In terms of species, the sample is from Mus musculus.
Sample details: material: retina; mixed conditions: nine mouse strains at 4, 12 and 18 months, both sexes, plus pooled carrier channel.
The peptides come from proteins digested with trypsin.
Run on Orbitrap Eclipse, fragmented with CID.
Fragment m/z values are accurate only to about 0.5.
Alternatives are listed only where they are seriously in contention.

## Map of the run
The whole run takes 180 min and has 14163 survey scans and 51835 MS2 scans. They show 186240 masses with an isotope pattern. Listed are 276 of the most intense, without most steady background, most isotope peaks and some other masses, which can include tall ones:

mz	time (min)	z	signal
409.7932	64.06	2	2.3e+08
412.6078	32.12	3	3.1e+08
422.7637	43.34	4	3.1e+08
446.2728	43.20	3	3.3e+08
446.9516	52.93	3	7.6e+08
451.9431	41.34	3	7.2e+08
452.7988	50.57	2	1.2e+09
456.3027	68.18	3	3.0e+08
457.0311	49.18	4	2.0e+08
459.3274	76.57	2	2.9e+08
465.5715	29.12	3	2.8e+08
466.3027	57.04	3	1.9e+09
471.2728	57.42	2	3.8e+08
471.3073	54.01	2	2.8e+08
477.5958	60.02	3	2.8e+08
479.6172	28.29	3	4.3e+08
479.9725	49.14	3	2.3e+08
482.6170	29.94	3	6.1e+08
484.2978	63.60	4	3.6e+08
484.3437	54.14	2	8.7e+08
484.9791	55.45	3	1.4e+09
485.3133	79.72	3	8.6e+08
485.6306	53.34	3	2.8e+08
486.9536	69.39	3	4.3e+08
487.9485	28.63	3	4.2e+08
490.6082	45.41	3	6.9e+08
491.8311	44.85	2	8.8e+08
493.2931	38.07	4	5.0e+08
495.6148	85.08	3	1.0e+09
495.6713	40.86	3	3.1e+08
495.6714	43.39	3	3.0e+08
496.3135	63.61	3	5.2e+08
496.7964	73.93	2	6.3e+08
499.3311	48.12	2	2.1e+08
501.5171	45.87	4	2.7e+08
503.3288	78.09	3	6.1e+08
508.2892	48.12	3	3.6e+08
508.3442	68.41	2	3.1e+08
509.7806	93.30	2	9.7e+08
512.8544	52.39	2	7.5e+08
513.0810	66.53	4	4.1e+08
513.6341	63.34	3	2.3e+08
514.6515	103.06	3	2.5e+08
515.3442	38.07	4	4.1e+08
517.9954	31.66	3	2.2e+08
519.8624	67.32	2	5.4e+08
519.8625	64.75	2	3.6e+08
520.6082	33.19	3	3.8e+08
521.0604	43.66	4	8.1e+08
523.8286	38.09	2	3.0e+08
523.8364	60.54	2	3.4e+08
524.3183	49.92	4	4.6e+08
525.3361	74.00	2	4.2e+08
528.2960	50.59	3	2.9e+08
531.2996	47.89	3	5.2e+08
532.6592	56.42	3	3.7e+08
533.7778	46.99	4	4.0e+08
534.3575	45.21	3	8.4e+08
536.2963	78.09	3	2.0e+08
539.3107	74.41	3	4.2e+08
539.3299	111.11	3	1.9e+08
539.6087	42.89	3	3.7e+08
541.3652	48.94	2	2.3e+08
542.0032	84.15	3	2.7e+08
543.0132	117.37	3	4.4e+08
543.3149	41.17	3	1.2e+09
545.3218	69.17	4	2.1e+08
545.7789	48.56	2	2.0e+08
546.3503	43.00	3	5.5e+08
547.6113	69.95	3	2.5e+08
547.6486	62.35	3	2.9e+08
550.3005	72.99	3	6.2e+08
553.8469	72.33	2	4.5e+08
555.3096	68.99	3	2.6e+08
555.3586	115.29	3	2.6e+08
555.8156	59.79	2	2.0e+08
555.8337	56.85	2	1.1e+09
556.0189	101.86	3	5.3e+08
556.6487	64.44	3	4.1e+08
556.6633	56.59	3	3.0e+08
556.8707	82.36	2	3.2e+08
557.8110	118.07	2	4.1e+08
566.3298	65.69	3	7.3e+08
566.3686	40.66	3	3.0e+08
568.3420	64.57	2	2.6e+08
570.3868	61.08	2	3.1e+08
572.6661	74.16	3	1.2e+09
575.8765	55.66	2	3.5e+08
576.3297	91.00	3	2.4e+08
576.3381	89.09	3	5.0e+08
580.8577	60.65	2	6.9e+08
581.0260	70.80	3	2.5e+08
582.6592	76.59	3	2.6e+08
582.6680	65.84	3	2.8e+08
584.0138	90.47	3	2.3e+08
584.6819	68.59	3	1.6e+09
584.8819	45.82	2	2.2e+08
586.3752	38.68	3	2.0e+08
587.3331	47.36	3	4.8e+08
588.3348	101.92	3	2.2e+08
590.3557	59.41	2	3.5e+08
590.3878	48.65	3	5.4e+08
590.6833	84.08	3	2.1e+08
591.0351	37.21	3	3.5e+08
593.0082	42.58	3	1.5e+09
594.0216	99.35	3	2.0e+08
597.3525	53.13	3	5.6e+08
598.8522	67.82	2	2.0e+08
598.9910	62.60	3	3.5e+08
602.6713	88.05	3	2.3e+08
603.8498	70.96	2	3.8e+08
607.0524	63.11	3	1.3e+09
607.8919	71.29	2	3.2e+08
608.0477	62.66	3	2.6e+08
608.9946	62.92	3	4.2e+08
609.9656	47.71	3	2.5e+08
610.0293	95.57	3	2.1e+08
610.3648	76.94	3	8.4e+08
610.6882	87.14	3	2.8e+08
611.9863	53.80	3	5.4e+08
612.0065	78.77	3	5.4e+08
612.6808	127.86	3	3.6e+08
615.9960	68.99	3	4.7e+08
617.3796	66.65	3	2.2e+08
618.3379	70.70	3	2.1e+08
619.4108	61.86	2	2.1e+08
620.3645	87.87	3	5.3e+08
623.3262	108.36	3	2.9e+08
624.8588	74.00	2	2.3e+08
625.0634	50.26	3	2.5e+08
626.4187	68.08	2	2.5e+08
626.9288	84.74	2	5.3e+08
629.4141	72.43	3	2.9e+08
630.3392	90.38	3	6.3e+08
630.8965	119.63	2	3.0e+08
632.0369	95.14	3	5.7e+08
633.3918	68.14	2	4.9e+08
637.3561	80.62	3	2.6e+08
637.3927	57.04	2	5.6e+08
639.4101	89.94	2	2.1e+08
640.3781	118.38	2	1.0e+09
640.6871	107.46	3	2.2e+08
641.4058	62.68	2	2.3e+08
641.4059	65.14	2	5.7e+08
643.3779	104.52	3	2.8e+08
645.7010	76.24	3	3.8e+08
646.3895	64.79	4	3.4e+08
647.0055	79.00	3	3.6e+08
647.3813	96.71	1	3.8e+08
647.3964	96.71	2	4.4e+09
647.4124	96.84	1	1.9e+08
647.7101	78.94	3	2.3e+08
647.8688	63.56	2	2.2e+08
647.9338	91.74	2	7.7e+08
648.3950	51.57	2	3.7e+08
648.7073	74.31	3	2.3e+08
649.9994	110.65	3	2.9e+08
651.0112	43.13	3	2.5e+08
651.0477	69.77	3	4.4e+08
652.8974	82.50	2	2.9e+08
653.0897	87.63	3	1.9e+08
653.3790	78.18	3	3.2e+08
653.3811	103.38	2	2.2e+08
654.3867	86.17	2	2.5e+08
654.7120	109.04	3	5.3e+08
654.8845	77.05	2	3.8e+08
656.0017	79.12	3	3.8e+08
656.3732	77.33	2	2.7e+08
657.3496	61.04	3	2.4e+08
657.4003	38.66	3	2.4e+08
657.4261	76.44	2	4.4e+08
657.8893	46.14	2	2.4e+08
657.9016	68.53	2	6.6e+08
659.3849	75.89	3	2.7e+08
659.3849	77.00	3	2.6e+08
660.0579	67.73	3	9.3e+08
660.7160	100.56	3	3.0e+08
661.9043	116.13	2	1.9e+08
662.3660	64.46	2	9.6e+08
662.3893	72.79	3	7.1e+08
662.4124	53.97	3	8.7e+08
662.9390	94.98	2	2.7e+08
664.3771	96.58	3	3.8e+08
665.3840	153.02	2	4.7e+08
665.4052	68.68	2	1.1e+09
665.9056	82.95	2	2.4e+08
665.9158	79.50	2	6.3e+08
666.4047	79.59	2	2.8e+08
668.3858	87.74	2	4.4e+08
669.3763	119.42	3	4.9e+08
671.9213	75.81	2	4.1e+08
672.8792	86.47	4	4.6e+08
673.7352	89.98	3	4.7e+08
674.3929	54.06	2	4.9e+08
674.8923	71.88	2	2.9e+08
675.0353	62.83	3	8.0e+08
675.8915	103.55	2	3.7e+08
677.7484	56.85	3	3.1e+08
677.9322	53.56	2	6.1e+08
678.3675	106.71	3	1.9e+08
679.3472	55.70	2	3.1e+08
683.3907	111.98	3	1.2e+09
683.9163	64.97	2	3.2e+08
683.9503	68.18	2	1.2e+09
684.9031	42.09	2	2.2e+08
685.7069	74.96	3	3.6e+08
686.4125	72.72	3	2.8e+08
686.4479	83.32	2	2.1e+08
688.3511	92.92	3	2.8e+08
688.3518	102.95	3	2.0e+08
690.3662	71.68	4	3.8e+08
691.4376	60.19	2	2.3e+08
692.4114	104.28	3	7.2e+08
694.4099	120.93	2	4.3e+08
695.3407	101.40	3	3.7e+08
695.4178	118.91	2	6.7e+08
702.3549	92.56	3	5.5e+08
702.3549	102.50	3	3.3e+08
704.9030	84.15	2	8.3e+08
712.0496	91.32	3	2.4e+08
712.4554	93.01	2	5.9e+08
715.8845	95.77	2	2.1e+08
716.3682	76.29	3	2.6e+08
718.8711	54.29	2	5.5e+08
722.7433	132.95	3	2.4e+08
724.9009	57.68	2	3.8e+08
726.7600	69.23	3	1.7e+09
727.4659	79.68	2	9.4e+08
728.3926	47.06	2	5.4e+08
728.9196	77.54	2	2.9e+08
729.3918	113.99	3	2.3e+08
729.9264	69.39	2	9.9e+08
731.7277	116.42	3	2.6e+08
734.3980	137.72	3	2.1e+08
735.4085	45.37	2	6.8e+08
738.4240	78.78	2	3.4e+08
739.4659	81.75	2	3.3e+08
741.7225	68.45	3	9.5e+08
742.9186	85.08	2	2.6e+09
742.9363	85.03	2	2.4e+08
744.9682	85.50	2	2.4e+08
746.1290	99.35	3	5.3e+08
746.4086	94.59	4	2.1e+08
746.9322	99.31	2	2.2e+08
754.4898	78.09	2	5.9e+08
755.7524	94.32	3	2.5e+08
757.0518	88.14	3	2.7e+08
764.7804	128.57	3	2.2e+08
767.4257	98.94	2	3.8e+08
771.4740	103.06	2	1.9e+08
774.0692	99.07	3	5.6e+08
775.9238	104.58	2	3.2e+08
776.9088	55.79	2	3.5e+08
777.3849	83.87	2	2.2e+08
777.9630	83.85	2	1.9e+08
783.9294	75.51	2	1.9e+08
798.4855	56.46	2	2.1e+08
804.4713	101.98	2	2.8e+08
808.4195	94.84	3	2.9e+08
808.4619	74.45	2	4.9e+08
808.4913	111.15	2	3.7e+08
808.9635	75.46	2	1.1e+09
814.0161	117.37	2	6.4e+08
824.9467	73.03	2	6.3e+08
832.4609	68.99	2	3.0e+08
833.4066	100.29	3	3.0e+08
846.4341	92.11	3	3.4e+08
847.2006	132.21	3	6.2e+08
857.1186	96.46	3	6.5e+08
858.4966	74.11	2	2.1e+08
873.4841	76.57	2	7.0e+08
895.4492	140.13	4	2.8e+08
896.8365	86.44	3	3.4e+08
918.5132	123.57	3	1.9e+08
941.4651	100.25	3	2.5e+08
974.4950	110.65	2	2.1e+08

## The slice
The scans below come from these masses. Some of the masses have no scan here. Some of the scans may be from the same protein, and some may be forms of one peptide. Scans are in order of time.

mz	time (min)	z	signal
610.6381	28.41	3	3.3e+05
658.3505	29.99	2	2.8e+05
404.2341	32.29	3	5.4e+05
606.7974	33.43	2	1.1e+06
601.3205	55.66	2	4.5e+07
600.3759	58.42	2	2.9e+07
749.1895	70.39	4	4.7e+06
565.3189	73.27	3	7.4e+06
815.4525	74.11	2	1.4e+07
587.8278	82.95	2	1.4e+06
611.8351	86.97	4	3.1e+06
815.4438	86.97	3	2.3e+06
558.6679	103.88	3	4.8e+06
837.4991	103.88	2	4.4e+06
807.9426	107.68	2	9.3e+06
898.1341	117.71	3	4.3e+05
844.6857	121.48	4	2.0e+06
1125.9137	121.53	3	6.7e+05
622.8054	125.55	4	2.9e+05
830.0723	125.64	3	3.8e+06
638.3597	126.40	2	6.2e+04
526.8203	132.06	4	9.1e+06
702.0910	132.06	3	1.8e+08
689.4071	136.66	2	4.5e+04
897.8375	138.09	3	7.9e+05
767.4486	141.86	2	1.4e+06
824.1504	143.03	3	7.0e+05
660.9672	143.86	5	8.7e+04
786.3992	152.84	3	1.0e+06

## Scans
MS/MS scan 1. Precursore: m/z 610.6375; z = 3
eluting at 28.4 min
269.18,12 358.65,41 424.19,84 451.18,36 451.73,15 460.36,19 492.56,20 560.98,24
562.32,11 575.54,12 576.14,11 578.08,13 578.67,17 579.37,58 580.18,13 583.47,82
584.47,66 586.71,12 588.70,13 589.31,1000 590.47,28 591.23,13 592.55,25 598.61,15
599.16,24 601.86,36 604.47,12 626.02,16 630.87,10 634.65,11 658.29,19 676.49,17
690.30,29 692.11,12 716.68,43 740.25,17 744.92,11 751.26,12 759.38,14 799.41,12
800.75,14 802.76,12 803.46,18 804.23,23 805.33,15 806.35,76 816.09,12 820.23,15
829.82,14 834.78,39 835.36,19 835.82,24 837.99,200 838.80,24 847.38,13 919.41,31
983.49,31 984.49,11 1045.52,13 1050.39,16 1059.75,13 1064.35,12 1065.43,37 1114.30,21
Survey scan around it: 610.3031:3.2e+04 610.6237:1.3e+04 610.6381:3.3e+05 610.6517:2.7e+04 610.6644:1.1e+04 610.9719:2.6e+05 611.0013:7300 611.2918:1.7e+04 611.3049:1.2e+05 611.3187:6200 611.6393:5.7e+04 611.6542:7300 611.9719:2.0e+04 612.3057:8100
Peak assignments:
| m/z | ion |
|---|---|
| 451.18 | y1 +K(tmtpro) |
| 579.37 | y2 +Q |
| 424.19 | y4++ +MH |
| 983.49 | b5 |
| 492.56 | b5++ |
| 1114.30 | b6 +M |
| 580.18 | y2 isotope |
| 984.49 | b5 isotope |
Sequence: (tmtpro)-QC(cam)M(ox)QDMHQK(tmtpro)
Confidence: highly likely, 90%

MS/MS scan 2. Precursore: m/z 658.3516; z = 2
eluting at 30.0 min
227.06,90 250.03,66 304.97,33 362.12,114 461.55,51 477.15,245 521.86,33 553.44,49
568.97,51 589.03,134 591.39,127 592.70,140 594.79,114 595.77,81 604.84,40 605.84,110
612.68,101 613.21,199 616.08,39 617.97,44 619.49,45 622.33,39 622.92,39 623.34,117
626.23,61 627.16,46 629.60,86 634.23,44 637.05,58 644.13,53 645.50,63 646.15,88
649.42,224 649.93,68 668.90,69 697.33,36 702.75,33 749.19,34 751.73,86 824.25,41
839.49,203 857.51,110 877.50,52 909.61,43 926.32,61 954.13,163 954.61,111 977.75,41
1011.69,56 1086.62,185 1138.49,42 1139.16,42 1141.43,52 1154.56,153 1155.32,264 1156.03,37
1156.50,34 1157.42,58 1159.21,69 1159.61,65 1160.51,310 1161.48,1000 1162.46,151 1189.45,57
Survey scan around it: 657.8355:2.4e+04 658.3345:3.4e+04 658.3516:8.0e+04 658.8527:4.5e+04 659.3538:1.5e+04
Peak assignments:
| m/z | ion |
|---|---|
| 477.15 | y4 |
| 857.51 | y8 |
| 954.13 | y9 +P |
| 362.12 | b1 +(tmtpro)-G |
| 613.21 | b4 +PPG |
| 839.49 | b6 +PE |
| 926.32 | b7 +S |
| 1141.43 | b9 +QS |
| 649.42 | prec-H2O++ |
Sequence: (tmtpro)-GPPGPESQSR
Confidence: almost certain, 99%

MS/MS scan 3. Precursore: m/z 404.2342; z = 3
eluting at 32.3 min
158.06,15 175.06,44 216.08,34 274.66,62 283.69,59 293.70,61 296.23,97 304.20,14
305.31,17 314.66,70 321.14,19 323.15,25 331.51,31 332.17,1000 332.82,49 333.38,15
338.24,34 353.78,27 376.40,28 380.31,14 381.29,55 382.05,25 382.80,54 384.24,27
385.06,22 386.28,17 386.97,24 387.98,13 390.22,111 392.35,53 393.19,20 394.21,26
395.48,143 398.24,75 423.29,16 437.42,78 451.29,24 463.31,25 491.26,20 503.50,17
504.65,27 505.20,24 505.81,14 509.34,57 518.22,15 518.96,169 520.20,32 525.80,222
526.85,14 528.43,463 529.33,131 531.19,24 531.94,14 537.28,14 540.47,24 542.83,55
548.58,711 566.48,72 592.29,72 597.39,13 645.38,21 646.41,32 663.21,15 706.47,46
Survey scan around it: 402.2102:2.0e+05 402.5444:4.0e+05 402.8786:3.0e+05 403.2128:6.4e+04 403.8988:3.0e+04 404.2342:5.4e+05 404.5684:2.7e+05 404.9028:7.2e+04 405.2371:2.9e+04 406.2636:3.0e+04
Peak assignments:
| m/z | ion |
|---|---|
| 338.24 | y2 +YR |
| 451.29 | y3 +L |
| 332.17 | y5++ +DP |
| 392.35 | b1 +(tmtpro)-S |
| 437.42 | b5++ |
| 518.96 | b6++ +Y |
| 548.58 | b2 or y4 |
| 393.19 | b1 isotope |
Sequence: (tmtpro)-SRDPLYR
Confidence: almost certain, 98%

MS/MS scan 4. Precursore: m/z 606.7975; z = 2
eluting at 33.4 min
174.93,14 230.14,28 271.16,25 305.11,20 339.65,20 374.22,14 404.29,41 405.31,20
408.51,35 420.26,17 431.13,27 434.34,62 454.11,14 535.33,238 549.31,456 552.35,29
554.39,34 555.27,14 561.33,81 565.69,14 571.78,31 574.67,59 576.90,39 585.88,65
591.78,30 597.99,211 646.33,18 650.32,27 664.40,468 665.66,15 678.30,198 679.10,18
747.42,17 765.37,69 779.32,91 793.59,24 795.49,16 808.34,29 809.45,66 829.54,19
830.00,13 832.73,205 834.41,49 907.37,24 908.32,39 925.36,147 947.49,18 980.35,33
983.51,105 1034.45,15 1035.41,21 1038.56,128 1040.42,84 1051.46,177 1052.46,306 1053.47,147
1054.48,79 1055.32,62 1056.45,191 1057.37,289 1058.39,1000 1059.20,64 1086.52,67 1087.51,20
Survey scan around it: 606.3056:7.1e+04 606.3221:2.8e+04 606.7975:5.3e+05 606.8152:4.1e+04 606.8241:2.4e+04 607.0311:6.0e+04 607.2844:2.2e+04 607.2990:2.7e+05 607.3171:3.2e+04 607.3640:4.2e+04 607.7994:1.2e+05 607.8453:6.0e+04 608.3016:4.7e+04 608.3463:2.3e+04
Peak assignments:
| m/z | ion |
|---|---|
| 535.33 | y4 |
| 664.40 | y5 +E |
| 779.32 | y6 +D |
| 434.34 | b1 +(tmtpro)-E |
| 549.31 | b2 +D |
| 678.30 | b3 +E |
| 765.37 | b4 +S |
| 925.36 | b5 +C(cam) |
| 1038.56 | b6 +L |
| 271.16 | y2-NH3 |
| 431.13 | y3-NH3 |
| 646.33 | y5-H2O |
| 907.37 | b5-H2O |
| 650.32 | a3 |
| 597.99 | prec-H2O++ |
| 679.10 | b3 isotope |
Sequence: (tmtpro)-EDESC(cam)LR
Confidence: almost certain, 99%

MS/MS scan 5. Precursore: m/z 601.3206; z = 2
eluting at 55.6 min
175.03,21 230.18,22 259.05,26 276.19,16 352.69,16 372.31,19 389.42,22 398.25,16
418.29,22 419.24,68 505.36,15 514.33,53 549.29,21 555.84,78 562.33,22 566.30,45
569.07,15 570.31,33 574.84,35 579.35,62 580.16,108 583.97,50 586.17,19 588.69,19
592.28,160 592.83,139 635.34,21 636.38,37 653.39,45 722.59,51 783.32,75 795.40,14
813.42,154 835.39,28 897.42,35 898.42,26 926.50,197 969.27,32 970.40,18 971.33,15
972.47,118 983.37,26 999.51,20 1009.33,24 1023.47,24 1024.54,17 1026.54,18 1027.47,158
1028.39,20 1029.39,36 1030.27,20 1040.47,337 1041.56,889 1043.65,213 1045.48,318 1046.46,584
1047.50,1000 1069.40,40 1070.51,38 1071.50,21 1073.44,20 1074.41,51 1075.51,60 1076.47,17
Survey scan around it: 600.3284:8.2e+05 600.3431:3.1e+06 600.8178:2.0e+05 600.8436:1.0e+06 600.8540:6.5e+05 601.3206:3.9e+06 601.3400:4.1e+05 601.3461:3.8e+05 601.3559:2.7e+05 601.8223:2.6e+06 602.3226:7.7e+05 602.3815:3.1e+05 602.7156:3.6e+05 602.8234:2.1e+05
Peak assignments:
| m/z | ion |
|---|---|
| 175.03 | y1 +R |
| 276.19 | y2 +T |
| 783.32 | y6 |
| 419.24 | b1 +(tmtpro)-N |
| 566.30 | b2 +F |
| 653.39 | b3 +S |
| 813.42 | b4 +C(cam) |
| 926.50 | b5 +L |
| 1027.47 | b6 +T |
| 259.05 | y2-NH3 |
| 635.34 | b3-H2O |
| 795.40 | b4-H2O |
| 999.51 | a6 |
| 592.28 | prec-H2O++ |
| 1028.39 | b6 isotope |
Sequence: (tmtpro)-NFSC(cam)LTR
Confidence: almost certain, 99%

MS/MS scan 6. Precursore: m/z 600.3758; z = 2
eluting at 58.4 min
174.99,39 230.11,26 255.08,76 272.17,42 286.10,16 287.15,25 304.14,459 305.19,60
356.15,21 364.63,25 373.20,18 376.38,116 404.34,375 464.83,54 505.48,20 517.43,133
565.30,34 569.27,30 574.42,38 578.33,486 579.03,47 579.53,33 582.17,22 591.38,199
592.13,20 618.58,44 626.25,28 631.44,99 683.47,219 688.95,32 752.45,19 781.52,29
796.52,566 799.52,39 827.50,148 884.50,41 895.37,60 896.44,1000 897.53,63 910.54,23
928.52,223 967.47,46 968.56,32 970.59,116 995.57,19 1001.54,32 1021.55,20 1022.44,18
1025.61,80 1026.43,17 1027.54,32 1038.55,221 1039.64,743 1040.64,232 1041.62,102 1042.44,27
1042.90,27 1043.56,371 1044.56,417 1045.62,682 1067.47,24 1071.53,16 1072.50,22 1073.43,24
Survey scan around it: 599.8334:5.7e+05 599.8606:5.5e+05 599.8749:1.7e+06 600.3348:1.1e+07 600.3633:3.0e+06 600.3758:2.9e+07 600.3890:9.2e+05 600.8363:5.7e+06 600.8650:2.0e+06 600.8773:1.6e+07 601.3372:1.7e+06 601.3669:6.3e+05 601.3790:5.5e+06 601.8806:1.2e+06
Peak assignments:
| m/z | ion |
|---|---|
| 272.17 | y2 +PR |
| 373.20 | y3 +T |
| 683.47 | y7 |
| 796.52 | y8 +I |
| 404.34 | b1 +(tmtpro)-V |
| 517.43 | b2 +I |
| 574.42 | b3 +G |
| 631.44 | b4 +G |
| 827.50 | b6 +PV |
| 928.52 | b7 +T |
| 1025.61 | b8 +P |
| 356.15 | y3-NH3 |
| 910.54 | b7-H2O |
| 376.38 | a1 |
| 591.38 | prec-H2O++ |
| 1026.43 | b8 isotope |
Sequence: (tmtpro)-VIGGPVTPR
Confidence: almost certain, 99%

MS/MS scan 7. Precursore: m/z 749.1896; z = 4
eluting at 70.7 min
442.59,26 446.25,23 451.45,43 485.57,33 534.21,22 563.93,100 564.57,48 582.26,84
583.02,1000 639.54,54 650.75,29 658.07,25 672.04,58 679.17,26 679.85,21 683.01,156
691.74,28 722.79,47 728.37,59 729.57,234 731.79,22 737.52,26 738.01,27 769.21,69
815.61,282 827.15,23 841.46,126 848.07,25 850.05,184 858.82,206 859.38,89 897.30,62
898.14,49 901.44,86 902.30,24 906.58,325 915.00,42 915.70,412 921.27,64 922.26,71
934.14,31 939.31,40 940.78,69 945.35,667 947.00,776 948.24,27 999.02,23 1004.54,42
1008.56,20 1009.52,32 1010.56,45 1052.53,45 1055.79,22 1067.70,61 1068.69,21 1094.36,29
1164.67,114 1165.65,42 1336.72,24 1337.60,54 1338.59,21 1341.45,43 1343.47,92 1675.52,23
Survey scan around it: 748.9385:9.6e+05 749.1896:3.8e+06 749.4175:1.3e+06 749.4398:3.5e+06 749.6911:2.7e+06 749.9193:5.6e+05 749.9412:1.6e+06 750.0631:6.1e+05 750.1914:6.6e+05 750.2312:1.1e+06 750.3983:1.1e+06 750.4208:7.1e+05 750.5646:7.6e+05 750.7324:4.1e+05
Peak assignments:
| m/z | ion |
|---|---|
| 451.45 | y1 +K(tmtpro) |
| 1067.70 | y4 +PSK(tmtpro) |
| 1164.67 | y5 +P |
| 583.02 | y5++ |
| 639.54 | y6++ +I |
| 683.01 | y7++ +S |
| 769.21 | y9++ +GD |
| 999.02 | y13++ |
| 1055.79 | y14++ +L |
| 563.93 | b4++ |
| 672.04 | b6++ +SE |
| 729.57 | b7++ +D |
| 815.61 | b9++ +GD |
| 858.82 | b10++ +S |
| 915.70 | b11++ +I |
| 850.05 | b10-H2O++ |
| 906.58 | b11-H2O++ |
| 1068.69 | y4 isotope |
| 1165.65 | y5 isotope |
Sequence: (tmtpro)-FK(tmtpro)LESEDGDSIPPSK(tmtpro)K(tmtpro)
Confidence: almost certain, 99%

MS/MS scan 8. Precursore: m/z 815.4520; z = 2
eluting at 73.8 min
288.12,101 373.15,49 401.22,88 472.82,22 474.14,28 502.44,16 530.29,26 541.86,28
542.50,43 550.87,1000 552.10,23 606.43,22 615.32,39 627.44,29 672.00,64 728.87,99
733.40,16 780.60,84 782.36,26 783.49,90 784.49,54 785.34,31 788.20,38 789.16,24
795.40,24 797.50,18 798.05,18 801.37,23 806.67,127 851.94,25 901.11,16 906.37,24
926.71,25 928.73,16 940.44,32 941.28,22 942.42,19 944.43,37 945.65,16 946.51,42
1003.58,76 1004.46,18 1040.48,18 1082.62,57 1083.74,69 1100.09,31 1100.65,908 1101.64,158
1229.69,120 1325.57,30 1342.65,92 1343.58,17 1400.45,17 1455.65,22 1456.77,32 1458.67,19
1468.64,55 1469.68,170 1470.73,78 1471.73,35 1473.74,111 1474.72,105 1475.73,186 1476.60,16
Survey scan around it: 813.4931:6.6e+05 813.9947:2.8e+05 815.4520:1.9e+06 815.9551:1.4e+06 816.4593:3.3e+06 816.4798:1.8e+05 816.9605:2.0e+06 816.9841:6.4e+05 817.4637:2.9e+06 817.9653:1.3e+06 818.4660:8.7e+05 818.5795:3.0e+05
Peak assignments:
| m/z | ion |
|---|---|
| 474.14 | y4 |
| 1003.58 | y6 +PK(tmtpro) |
| 1100.65 | y7 +P |
| 550.87 | y7++ |
| 1229.69 | y8 +E |
| 615.32 | y8++ |
| 1456.77 | y10 +NL |
| 728.87 | y10++ |
| 401.22 | b3 +(ac)-MNL |
| 530.29 | b4 +E |
| 1342.65 | b9 |
| 1455.65 | b10 +I |
| 1082.62 | y7-H2O |
| 1325.57 | b9-NH3 |
| 373.15 | a3 |
| 288.12 | y2 or b2 |
| 806.67 | prec-H2O++ |
| 1004.46 | y6 isotope |
| 1101.64 | y7 isotope |
| 1343.58 | b9 isotope |
Sequence: (ac)-MNLEPPK(tmtpro)GEIR
Confidence: almost certain, 99%

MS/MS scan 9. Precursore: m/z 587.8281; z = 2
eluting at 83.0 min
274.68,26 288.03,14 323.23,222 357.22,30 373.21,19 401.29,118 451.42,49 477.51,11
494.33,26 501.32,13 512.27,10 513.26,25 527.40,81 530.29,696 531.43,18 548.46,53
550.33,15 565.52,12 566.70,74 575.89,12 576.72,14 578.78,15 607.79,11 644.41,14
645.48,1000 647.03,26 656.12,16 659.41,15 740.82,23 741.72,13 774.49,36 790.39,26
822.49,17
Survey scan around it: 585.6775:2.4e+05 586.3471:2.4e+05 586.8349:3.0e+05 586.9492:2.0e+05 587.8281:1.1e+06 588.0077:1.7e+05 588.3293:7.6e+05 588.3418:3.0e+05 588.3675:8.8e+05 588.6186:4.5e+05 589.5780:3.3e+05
Relative to scan 8, the neutral mass is about 455.25 Da lighter. Shared peaks include scan 8's b3 and b4. Moved by the same mass: that scan's y6 to 548.46 (y2 here), y7 to 645.48 (y3 here), y8 to 774.49 (y4 here).
Peak assignments:
| m/z | ion |
|---|---|
| 451.42 | y1 +K(tmtpro) |
| 548.46 | y2 +P |
| 645.48 | y3 +P |
| 774.49 | y4 +E |
| 401.29 | b3 +(ac)-MNL |
| 530.29 | b4 +E |
| 513.26 | b4-NH3 |
Sequence: (ac)-MNLEPPK(tmtpro)
Confidence: almost certain, 99%

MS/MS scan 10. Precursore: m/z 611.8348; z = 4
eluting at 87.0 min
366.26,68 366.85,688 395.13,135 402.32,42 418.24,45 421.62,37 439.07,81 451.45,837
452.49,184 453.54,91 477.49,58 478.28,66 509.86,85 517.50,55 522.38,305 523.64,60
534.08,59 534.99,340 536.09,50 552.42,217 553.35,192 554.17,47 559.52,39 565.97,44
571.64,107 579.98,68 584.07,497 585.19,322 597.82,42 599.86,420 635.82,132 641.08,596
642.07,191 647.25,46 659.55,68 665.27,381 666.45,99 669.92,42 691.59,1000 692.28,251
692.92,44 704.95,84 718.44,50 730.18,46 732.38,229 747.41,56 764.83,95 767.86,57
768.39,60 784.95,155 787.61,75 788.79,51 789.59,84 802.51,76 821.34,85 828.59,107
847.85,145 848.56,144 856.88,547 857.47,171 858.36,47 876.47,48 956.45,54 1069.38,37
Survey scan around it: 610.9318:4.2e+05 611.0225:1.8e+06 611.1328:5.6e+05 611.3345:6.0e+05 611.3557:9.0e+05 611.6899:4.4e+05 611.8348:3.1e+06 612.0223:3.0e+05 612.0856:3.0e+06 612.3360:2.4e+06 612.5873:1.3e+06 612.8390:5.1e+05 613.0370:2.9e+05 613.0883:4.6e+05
Peak assignments:
| m/z | ion |
|---|---|
| 451.45 | y1 +K(tmtpro) |
| 522.38 | y2 +A |
| 732.38 | y4 +PL |
| 366.85 | y4++ |
| 704.95 | y10++ |
| 784.95 | y11++ +C(cam) |
| 828.59 | y12++ +S |
| 418.24 | b1 +(tmtpro)-I |
| 517.50 | b2 +V |
| 718.44 | b4 +SN |
| 789.59 | b5 +A |
| 876.47 | b6 +S |
| 856.88 | b13++ |
| 452.49 | y1 isotope |
Sequence: (tmtpro)-IVSNASC(cam)TTNC(cam)LSPLAK(tmtpro)
Confidence: almost certain, 99%

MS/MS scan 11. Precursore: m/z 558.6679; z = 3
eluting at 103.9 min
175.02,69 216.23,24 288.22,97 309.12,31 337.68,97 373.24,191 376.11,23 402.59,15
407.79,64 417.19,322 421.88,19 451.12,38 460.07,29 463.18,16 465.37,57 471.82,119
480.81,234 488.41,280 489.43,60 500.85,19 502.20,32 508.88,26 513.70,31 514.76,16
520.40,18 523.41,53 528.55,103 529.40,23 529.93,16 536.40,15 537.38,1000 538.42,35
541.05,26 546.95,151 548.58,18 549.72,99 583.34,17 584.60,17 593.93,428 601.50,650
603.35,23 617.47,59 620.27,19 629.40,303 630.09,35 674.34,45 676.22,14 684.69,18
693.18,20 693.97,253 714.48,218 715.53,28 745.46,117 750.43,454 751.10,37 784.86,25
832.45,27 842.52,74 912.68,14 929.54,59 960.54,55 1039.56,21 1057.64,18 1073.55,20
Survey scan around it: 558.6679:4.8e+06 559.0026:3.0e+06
Peak assignments:
| m/z | ion |
|---|---|
| 175.02 | y1 +R |
| 288.22 | y2 +I |
| 417.19 | y3 +E |
| 488.41 | y4 +A |
| 601.50 | y5 +I |
| 714.48 | y6 +I |
| 842.52 | y7 +Q |
| 929.54 | y8 +S |
| 465.37 | y8++ |
| 1057.64 | y10 +GA |
| 376.11 | b1 +(tmtpro)-A |
| 617.47 | b3 +LQ |
| 674.34 | b4 +G |
| 337.68 | b4++ |
| 745.46 | b5 +A |
| 373.24 | b5++ |
| 832.45 | b6 +S |
| 960.54 | b7 +Q |
| 480.81 | b7++ |
| 537.38 | b8++ +I |
| 629.40 | b10++ +IA |
| 693.97 | b11++ +E |
| 750.43 | b12++ +I |
| 1039.56 | y10-H2O |
| 407.79 | b6-H2O++ |
| 471.82 | b7-H2O++ |
| 528.55 | b8-H2O++ |
| 715.53 | y6 isotope |
Sequence: (tmtpro)-ALQGASQIIAEIR
Confidence: almost certain, 99%

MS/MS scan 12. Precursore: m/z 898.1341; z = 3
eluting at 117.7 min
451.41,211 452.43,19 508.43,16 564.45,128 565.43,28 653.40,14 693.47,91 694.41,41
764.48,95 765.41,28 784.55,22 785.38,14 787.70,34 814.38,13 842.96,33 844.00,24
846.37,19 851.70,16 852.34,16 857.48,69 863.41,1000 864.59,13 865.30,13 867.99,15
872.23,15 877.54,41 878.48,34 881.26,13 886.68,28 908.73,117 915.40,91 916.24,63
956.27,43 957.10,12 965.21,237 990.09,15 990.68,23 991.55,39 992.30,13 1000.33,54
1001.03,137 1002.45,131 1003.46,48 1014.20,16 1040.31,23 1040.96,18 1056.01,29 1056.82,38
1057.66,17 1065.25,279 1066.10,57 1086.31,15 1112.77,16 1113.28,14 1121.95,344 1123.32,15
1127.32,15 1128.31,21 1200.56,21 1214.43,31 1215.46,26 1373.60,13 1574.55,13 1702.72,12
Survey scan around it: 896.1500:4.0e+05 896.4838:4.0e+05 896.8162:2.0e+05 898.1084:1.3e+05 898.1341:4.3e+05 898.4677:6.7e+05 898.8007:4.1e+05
Peak assignments:
| m/z | ion |
|---|---|
| 451.41 | y1 +K(tmtpro) |
| 564.45 | y2 +I |
| 693.47 | y3 +E |
| 764.48 | y4 +A |
| 877.54 | y5 +L |
| 990.68 | y6 +L |
| 653.40 | b3 +(tmtpro)-SFN |
| 784.55 | b4 +M |
| 915.40 | b5 +M |
| 1002.45 | b6 +S |
| 1200.56 | b8 +PT |
| 1702.72 | b13 |
| 908.73 | b14++ +L |
| 965.21 | b15++ +L |
| 1000.33 | b16++ +A |
| 1065.25 | b17++ +E |
| 1121.95 | b18++ +I |
| 842.96 | b13-H2O++ |
| 991.55 | b16-H2O++ |
| 1056.01 | b17-H2O++ |
| 452.43 | y1 isotope |
| 565.43 | y2 isotope |
| 694.41 | y3 isotope |
| 765.41 | y4 isotope |
| 785.38 | b4 isotope |
| 916.24 | b5 isotope |
| 1003.46 | b6 isotope |
Sequence: (tmtpro)-SFNMMSPTGDNSELLAEIK(tmtpro)
Confidence: almost certain, 99%

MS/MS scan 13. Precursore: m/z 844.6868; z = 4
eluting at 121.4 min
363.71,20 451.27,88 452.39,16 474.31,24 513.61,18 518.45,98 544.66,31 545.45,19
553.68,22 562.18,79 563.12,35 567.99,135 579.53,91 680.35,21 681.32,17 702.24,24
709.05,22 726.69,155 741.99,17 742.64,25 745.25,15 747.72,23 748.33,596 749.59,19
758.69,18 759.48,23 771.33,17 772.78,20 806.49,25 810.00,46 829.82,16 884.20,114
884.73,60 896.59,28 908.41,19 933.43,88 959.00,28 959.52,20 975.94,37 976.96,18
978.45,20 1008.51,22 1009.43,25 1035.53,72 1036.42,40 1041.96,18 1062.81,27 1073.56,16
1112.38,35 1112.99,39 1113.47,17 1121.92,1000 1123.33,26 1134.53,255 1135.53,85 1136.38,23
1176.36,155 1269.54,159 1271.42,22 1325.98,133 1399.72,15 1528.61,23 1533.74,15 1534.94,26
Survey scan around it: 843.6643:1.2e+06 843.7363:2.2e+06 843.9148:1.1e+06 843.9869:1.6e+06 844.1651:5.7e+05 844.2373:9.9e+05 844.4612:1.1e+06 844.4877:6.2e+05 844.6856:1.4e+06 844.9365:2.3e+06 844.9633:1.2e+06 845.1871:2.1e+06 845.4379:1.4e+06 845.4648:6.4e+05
Peak assignments:
| m/z | ion |
|---|---|
| 451.27 | y1 +K(tmtpro) |
| 579.53 | y2 +Q |
| 726.69 | y3 +F |
| 959.00 | y13++ |
| 1121.92 | y16++ +PLD |
| 748.33 | y16+++ |
| 562.18 | b2 +(tmtpro)-EQ |
| 806.49 | b4 +PF |
| 1035.53 | b7 +GDG |
| 518.45 | b7++ |
| 1134.53 | b8 +V |
| 567.99 | b8++ |
| 1176.36 | b19++ |
| 1269.54 | b20++ +W |
| 1325.98 | b21++ +I |
| 452.39 | y1 isotope |
| 563.12 | b2 isotope |
| 1036.42 | b7 isotope |
| 1135.53 | b8 isotope |
Sequence: (tmtpro)-EQPFGDGVPLDGDDPEHIQWIFQK(tmtpro)
Confidence: almost certain, 99%

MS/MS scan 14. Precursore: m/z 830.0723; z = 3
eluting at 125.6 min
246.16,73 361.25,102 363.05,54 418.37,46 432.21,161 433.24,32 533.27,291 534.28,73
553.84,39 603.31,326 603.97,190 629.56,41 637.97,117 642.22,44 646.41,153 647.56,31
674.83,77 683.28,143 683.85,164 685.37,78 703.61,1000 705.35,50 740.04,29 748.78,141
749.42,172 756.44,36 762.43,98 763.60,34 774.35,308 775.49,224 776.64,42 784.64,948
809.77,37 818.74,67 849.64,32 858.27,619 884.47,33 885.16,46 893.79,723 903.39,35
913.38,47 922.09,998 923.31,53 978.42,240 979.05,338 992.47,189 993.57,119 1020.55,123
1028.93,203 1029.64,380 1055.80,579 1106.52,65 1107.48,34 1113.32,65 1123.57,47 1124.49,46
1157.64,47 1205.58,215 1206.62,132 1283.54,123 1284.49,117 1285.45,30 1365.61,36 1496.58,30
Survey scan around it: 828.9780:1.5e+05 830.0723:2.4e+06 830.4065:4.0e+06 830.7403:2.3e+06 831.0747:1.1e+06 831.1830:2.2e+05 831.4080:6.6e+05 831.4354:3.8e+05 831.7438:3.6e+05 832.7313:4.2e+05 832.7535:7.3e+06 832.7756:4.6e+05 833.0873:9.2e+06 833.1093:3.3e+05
Peak assignments:
| m/z | ion |
|---|---|
| 246.16 | y2 +AR |
| 361.25 | y3 +D |
| 432.21 | y4 +A |
| 533.27 | y5 +T |
| 646.41 | y6 +L |
| 774.35 | y8 +AG |
| 1123.57 | y11 +MAF |
| 1283.54 | y12 +C(cam) |
| 642.22 | y12++ |
| 418.37 | b1 +(tmtpro)-I |
| 762.43 | b4 +C(cam)AL |
| 1106.52 | b7 +DDN |
| 1205.58 | b8 +V |
| 603.31 | b8++ |
| 1365.61 | b9 +C(cam) |
| 784.64 | b11++ +MA |
| 858.27 | b12++ +F |
| 893.79 | b13++ +A |
| 922.09 | b14++ +G |
| 978.42 | b15++ +L |
| 1028.93 | b16++ +T |
| 1157.64 | b19++ +ADA |
| 685.37 | y7-H2O |
| 756.44 | y8-H2O |
| 903.39 | y9-H2O |
| 884.47 | b13-H2O++ |
| 1055.80 | b17-H2O++ |
| 748.78 | y14++ or b10++ |
| 992.47 | y10 or b6 |
| 433.24 | y4 isotope |
| 534.28 | y5 isotope |
| 647.56 | y6 isotope |
| 763.60 | b4 isotope |
| 1107.48 | b7 isotope |
| 1206.62 | b8 isotope |
| 1284.49 | y12 isotope |
Sequence: (tmtpro)-IC(cam)ALDDNVC(cam)MAFAGLTADAR
Confidence: almost certain, 99%

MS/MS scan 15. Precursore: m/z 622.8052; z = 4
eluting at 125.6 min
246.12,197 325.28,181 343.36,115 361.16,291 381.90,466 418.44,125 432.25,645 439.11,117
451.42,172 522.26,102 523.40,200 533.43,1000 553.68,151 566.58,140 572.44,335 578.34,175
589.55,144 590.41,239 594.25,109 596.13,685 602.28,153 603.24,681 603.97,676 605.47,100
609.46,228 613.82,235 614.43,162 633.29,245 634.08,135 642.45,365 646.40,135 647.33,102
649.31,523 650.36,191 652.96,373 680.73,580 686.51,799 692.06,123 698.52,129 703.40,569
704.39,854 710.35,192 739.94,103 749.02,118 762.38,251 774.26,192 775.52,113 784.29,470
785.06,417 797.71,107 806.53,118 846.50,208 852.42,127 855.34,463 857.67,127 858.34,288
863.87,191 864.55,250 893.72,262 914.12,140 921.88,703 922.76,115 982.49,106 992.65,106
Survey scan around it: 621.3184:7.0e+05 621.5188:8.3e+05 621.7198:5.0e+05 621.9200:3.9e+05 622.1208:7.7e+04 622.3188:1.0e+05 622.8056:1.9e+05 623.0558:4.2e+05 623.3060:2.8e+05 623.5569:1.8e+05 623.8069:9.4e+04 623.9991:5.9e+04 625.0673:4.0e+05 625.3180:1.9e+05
The same neutral mass as scan 14, at another charge and at about the same time. The peaks in common include scan 14's b14++, y2, y3, y4, y5, y6, y8 and y12++.
Peak assignments:
| m/z | ion |
|---|---|
| 246.12 | y2 +AR |
| 361.16 | y3 +D |
| 432.25 | y4 +A |
| 533.43 | y5 +T |
| 646.40 | y6 +L |
| 703.40 | y7 +G |
| 774.26 | y8 +A |
| 642.45 | y12++ |
| 692.06 | y13++ +V |
| 806.53 | y15++ +DN |
| 863.87 | y16++ +D |
| 418.44 | b1 +(tmtpro)-I |
| 578.34 | b2 +C(cam) |
| 649.31 | b3 +A |
| 762.38 | b4 +L |
| 784.29 | b11++ |
| 893.72 | b13++ +FA |
| 921.88 | b14++ +G |
| 775.52 | b11-H2O++ |
| 739.94 | b10-H2O++ or y14-H2O++ |
| 749.02 | y14++ or b10++ |
| 992.65 | y10 or b6 |
| 650.36 | b3 isotope |
Sequence: (tmtpro)-IC(cam)ALDDNVC(cam)MAFAGLTADAR
Confidence: almost certain, 99%

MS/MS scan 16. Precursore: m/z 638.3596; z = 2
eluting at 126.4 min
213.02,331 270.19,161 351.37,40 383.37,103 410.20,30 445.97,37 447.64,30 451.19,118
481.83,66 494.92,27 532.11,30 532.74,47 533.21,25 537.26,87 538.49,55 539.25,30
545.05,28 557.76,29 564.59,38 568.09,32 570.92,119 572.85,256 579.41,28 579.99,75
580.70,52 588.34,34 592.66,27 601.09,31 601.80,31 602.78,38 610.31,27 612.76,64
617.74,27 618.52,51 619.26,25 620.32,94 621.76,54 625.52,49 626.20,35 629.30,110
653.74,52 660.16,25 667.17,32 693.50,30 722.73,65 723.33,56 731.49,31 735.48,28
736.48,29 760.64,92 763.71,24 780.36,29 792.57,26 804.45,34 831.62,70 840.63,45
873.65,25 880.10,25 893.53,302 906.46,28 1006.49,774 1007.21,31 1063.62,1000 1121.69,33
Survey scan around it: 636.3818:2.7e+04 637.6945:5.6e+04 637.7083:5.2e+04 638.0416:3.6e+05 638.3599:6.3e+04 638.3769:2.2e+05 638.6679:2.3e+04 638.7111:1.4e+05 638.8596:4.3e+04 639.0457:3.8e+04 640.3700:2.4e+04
Peak assignments:
| m/z | ion |
|---|---|
| 213.02 | y2 +PP |
| 270.19 | y3 +G |
| 383.37 | y4 +I |
| 780.36 | b4 |
| 893.53 | b5 +I |
| 1006.49 | b6 +I |
| 1063.62 | b7 +G |
| 629.30 | prec-H2O++ |
Sequence: (tmtpro)-WTGMIIGPP
Confidence: almost certain, 98%

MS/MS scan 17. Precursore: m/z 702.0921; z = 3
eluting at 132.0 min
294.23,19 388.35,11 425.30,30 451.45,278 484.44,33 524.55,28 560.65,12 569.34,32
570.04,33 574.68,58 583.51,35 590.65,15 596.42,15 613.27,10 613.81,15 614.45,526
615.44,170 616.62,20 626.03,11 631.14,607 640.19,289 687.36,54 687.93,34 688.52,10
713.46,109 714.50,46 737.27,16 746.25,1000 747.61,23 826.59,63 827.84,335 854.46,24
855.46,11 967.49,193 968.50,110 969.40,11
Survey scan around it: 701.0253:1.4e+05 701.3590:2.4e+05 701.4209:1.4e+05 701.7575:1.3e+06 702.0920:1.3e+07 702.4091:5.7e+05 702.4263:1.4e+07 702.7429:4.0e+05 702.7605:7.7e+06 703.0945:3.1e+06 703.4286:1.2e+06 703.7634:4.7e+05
Peak assignments:
| m/z | ion |
|---|---|
| 451.45 | y1 +K(tmtpro) |
| 614.45 | y2 +Y |
| 713.46 | y3 +V |
| 826.59 | y4 +L |
| 569.34 | y7++ +PTL |
| 854.46 | b5 |
| 967.49 | b6 +L |
| 484.44 | b6++ |
| 583.51 | b8++ +PT |
| 746.25 | b11++ +LLV |
| 827.84 | b12++ +Y |
| 631.14 | b9-H2O++ |
| 687.36 | b10-H2O++ |
| 640.19 | b9++ or b3 |
| 615.44 | y2 isotope |
| 714.50 | y3 isotope |
| 855.46 | b5 isotope |
| 968.50 | b6 isotope |
Sequence: (tmtpro)-FSTDVLPTLLVYK(tmtpro)
Confidence: almost certain, 99%

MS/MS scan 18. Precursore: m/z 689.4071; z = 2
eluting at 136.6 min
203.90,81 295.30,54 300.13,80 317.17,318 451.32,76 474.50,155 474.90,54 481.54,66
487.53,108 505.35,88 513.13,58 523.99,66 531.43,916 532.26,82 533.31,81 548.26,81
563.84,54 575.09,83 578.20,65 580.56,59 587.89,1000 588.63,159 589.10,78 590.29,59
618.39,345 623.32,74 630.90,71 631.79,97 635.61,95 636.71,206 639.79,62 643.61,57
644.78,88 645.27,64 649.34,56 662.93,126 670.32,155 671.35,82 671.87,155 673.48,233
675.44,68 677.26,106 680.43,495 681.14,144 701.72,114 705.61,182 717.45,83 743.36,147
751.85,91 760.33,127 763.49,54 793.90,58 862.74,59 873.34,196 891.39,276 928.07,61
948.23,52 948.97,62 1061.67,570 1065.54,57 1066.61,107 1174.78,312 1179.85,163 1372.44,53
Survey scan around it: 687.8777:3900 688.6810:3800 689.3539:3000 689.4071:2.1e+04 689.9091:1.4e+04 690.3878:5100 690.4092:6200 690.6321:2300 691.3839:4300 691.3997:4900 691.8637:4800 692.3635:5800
Peak assignments:
| m/z | ion |
|---|---|
| 203.90 | y2 +NA |
| 317.17 | y3 +I |
| 673.48 | y6 +WGI |
| 760.33 | y7 +S |
| 505.35 | b2 +(tmtpro)-SL |
| 618.39 | b3 +I |
| 705.61 | b4 +S |
| 891.39 | b5 +W |
| 1061.67 | b7 +GI |
| 1174.78 | b8 +I |
| 300.13 | y3-NH3 |
| 743.36 | y7-NH3 |
| 487.53 | y5 or b2-H2O |
| 873.34 | y8 or b5-H2O |
| 680.43 | prec-H2O++ |
Sequence: (tmtpro)-SLISWGIINA
Confidence: almost certain, 99%

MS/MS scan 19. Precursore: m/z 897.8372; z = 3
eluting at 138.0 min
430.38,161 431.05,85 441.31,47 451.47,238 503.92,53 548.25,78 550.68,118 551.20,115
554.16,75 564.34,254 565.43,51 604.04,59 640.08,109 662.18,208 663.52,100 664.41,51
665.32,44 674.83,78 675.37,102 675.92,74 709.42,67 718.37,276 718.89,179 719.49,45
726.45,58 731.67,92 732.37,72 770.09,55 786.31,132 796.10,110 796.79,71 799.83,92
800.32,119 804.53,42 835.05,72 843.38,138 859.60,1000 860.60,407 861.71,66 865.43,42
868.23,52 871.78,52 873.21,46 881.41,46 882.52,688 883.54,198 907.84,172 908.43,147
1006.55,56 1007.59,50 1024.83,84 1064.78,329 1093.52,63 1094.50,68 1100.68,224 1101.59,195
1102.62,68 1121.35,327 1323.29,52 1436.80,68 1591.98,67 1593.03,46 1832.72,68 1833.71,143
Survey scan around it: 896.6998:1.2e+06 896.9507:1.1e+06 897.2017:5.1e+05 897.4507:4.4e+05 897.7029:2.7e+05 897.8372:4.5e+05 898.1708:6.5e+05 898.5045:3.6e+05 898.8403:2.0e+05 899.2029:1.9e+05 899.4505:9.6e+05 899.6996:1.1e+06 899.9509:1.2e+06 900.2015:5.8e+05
Peak assignments:
| m/z | ion |
|---|---|
| 451.47 | y1 +K(tmtpro) |
| 564.34 | y2 +I |
| 663.52 | y3 +V |
| 859.60 | y5 +PV |
| 430.38 | y5++ |
| 503.92 | y6++ +F |
| 726.45 | b4 |
| 882.52 | b6 +GV |
| 1094.50 | b8 +PD |
| 662.18 | b10++ +DL |
| 718.37 | b11++ +L |
| 800.32 | b12++ +Y |
| 843.38 | b13++ +S |
| 1064.78 | b17++ |
| 1121.35 | b18++ +I |
| 865.43 | b6-NH3 |
| 907.84 | b14-H2O++ |
| 565.43 | y2 isotope |
| 664.41 | y3 isotope |
| 860.60 | y5 isotope |
| 883.54 | b6 isotope |
Sequence: (tmtpro)-GNSYGVPDDLLYSFPVVIK(tmtpro)
Confidence: almost certain, 99%

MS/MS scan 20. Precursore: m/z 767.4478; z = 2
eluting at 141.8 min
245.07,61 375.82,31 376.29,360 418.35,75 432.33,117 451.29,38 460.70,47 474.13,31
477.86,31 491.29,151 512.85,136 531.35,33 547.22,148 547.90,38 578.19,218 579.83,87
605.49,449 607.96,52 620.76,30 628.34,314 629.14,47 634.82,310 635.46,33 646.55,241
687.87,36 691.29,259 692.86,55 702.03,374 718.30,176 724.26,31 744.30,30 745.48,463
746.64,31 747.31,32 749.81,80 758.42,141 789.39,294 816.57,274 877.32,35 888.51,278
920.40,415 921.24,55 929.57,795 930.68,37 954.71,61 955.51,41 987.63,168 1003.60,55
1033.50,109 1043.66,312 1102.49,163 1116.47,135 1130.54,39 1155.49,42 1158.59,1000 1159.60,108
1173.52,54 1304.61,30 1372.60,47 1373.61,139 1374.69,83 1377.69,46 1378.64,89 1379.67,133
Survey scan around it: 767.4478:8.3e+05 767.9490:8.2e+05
Peak assignments:
| m/z | ion |
|---|---|
| 491.29 | y4 |
| 605.49 | y5 +N |
| 718.30 | y6 +I |
| 789.39 | y7 +A |
| 888.51 | y8 +V |
| 1130.54 | y10 +EI |
| 646.55 | b3 +(tmtpro)-VEI |
| 745.48 | b4 +V |
| 816.57 | b5 +A |
| 929.57 | b6 +I |
| 1043.66 | b7 +N |
| 1158.59 | b8 +D |
| 628.34 | b3-H2O |
| 376.29 | a1 or y3 |
| 758.42 | prec-H2O++ |
| 629.14 | b3-H2O isotope |
| 746.64 | b4 isotope |
| 930.68 | b6 isotope |
| 1159.60 | b8 isotope |
Sequence: (tmtpro)-VEIVAINDPFI
Confidence: almost certain, 99%

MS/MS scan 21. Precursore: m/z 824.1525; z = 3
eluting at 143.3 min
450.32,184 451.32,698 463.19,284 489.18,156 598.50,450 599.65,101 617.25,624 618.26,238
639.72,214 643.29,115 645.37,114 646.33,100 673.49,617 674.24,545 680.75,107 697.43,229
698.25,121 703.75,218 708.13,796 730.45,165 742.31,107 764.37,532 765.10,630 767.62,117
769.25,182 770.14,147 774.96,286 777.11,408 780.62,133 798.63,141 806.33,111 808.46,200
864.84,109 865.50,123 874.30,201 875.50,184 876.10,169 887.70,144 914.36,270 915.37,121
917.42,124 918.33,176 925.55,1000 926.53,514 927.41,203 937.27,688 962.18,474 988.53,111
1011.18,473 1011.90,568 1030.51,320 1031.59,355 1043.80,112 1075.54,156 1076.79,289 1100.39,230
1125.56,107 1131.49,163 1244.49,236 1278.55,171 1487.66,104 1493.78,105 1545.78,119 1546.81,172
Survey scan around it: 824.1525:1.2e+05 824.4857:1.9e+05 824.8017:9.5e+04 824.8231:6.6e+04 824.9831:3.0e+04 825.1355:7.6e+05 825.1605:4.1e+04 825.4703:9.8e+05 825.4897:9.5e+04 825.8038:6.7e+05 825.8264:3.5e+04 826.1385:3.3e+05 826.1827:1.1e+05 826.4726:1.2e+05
Peak assignments:
| m/z | ion |
|---|---|
| 451.32 | y1 +K(tmtpro) |
| 598.50 | y2 +F |
| 697.43 | y3 +V |
| 925.55 | y5 +PM |
| 1125.56 | y7 +SL |
| 742.31 | y10++ +PFL |
| 988.53 | b7 |
| 617.25 | b9++ +PF |
| 673.49 | b10++ +L |
| 1545.78 | b12 +SL |
| 887.70 | b14++ +PM |
| 937.27 | b15++ +V |
| 708.13 | b11-H2O++ |
| 764.37 | b12-H2O++ |
| 599.65 | y2 isotope |
| 698.25 | y3 isotope |
| 926.53 | y5 isotope |
Sequence: (tmtpro)-IQSQIGGPFLSLPMVFK(tmtpro)
Confidence: almost certain, 99%

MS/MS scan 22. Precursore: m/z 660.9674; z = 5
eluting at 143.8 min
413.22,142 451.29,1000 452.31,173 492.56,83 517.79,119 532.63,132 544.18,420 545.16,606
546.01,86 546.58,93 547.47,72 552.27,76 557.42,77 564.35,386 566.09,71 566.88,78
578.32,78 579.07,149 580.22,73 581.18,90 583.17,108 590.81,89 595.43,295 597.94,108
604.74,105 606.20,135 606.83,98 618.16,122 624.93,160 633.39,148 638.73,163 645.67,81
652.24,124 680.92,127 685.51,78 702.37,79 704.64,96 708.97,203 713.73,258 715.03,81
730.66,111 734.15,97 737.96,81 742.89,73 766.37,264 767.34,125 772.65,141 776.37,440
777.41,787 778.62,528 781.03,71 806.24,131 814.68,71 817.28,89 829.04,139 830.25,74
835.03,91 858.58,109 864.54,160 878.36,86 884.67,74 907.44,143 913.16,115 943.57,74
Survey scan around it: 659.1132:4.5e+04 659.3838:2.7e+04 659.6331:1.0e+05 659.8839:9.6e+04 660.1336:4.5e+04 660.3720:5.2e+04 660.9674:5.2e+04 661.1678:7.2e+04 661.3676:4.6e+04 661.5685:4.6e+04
Peak assignments:
| m/z | ion |
|---|---|
| 451.29 | y1 +K(tmtpro) |
| 564.35 | y2 +L |
| 742.89 | y11++ |
| 652.24 | b3 +(tmtpro)-FIS |
| 766.37 | b4 +N |
| 864.54 | y14++ or b14-H2O++ |
| 767.34 | b4 isotope |
Sequence: (tmtpro)-FISNPNSIILAVTAANTDMATSEALK(tmtpro)
Confidence: highly likely, 90%

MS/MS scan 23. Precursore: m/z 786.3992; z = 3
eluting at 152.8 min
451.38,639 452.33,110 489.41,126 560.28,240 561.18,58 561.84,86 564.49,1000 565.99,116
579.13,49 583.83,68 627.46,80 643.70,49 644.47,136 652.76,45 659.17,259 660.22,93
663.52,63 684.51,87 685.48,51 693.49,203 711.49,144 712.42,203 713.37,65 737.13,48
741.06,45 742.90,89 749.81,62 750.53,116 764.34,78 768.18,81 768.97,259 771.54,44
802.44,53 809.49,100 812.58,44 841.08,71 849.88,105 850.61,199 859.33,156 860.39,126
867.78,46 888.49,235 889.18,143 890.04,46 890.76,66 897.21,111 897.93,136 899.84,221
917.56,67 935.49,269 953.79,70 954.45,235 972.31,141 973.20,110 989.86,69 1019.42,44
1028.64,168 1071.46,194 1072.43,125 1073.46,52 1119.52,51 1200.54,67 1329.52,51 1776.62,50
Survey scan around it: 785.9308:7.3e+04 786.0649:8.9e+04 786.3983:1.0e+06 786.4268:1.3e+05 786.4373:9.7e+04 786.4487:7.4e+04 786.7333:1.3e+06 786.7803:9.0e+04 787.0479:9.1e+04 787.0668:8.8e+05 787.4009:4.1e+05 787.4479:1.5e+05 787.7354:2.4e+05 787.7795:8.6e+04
Peak assignments:
| m/z | ion |
|---|---|
| 451.38 | y1 +K(tmtpro) |
| 564.49 | y2 +I |
| 711.49 | y3 +F |
| 812.58 | y4 +T |
| 1028.64 | y6 +SE |
| 749.81 | y10++ |
| 849.88 | y12++ +EA |
| 899.84 | y13++ +V |
| 935.49 | y14++ +A |
| 489.41 | b4 |
| 560.28 | b5 +A |
| 659.17 | b6 +V |
| 859.33 | b8 +EA |
| 972.31 | b9 +I |
| 1071.46 | b10 +V |
| 1200.54 | b11 +E |
| 1329.52 | b12 +E |
| 684.51 | y9-H2O++ |
| 741.06 | y10-H2O++ |
| 841.08 | y12-H2O++ |
| 890.76 | y13-H2O++ |
| 764.34 | b14-H2O++ |
| 888.49 | b16-H2O++ |
| 693.49 | y9++ or y3-H2O |
| 452.33 | y1 isotope |
| 561.18 | b5 isotope |
| 660.22 | b6 isotope |
| 973.20 | b9 isotope |
| 1072.43 | b10 isotope |
Sequence: (ac)-MEGEAVEAIVEESETFIK(tmtpro)
Confidence: almost certain, 99%

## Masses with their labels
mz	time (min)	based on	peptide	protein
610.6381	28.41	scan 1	(tmtpro)-QC(cam)M(ox)QDMHQK(tmtpro)	Pdc
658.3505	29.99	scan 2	(tmtpro)-GPPGPESQSR	Ncoa5
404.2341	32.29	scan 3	(tmtpro)-SRDPLYR	Ncoa5 (or a close relative)
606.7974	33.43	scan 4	(tmtpro)-EDESC(cam)LR	Pdc
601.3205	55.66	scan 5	(tmtpro)-NFSC(cam)LTR	Mdh1
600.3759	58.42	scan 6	(tmtpro)-VIGGPVTPR	Pde6g
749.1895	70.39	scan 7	(tmtpro)-FK(tmtpro)LESEDGDSIPPSK(tmtpro)K(tmtpro)	Pdc
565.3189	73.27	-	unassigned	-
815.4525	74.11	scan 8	(ac)-MNLEPPK(tmtpro)GEIR	Pde6g
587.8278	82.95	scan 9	(ac)-MNLEPPK(tmtpro)	Pde6g
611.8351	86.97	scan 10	(tmtpro)-IVSNASC(cam)TTNC(cam)LSPLAK(tmtpro)	a variant or close relative of Gapdh
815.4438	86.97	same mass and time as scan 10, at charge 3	(tmtpro)-IVSNASC(cam)TTNC(cam)LSPLAK(tmtpro)	a variant or close relative of Gapdh
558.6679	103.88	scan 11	(tmtpro)-ALQGASQIIAEIR	Dnm1l
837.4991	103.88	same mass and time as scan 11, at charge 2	(tmtpro)-ALQGASQIIAEIR	Dnm1l
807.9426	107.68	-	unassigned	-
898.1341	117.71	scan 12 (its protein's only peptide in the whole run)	(tmtpro)-SFNMMSPTGDNSELLAEIK(tmtpro)	Espn (rests on one peptide)
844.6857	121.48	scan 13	(tmtpro)-EQPFGDGVPLDGDDPEHIQWIFQK(tmtpro)	Uba3
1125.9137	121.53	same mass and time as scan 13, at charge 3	(tmtpro)-EQPFGDGVPLDGDDPEHIQWIFQK(tmtpro)	Uba3
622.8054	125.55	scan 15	(tmtpro)-IC(cam)ALDDNVC(cam)MAFAGLTADAR	Psma7
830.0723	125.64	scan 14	(tmtpro)-IC(cam)ALDDNVC(cam)MAFAGLTADAR	Psma7
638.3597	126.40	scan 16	(tmtpro)-WTGMIIGPP	Ube2v2 (or a close relative)
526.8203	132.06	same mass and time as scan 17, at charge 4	(tmtpro)-FSTDVLPTLLVYK(tmtpro)	Pdc
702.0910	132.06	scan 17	(tmtpro)-FSTDVLPTLLVYK(tmtpro)	Pdc
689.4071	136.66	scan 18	(tmtpro)-SLISWGIINA	Slc25a51
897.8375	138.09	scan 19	(tmtpro)-GNSYGVPDDLLYSFPVVIK(tmtpro)	Mdh1
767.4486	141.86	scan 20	(tmtpro)-VEIVAINDPFI	Gapdh
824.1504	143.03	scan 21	(tmtpro)-IQSQIGGPFLSLPMVFK(tmtpro)	Slc25a51
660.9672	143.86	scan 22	(tmtpro)-FISNPNSIILAVTAANTDMATSEALK(tmtpro)	Dnm1l
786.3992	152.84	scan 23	(ac)-MEGEAVEAIVEESETFIK(tmtpro)	Ctcf

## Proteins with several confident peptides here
- Scans 1, 4, 7 and 17: 4 peptides of Phosducin (Pdc, Q9QW08). These scans cover residues 32-47, 83-89, 94-102 and 179-191 of its 244 residues.
- Scans 2 and 3: 2 peptides of Nuclear receptor coactivator 5 (Ncoa5, Q91W39). These scans cover residues 116-122 and 156-165 of its 579 residues. 1 of the peptides could also come from a close relative.
- Scans 5 and 19: 2 peptides of Malate dehydrogenase, cytoplasmic (Mdh1, P14152). These scans cover residues 151-157 and 275-293 of its 334 residues.
- Scans 6, 8 and 9: 3 peptides of Retinal rod rhodopsin-sensitive cGMP 3',5'-cyclic phosphodiesterase subunit gamma (Pde6g, P09174). These scans cover residues 1-11 and 16-24 of its 87 residues.
- Scans 10 and 20: 2 peptides of Glyceraldehyde-3-phosphate dehydrogenase (Gapdh, P16858) or of its close relatives.
- Scans 11 and 22: 2 peptides of Dynamin-1-like protein (Dnm1l, Q8K1M6). These scans cover residues 173-198 and 719-731 of its 736 residues.
- Scans 18 and 21: 2 peptides of Mitochondrial nicotinamide adenine dinucleotide transporter SLC25A51 (Slc25a51, Q5HZI9). These scans cover residues 240-256 and 280-289 of its 298 residues.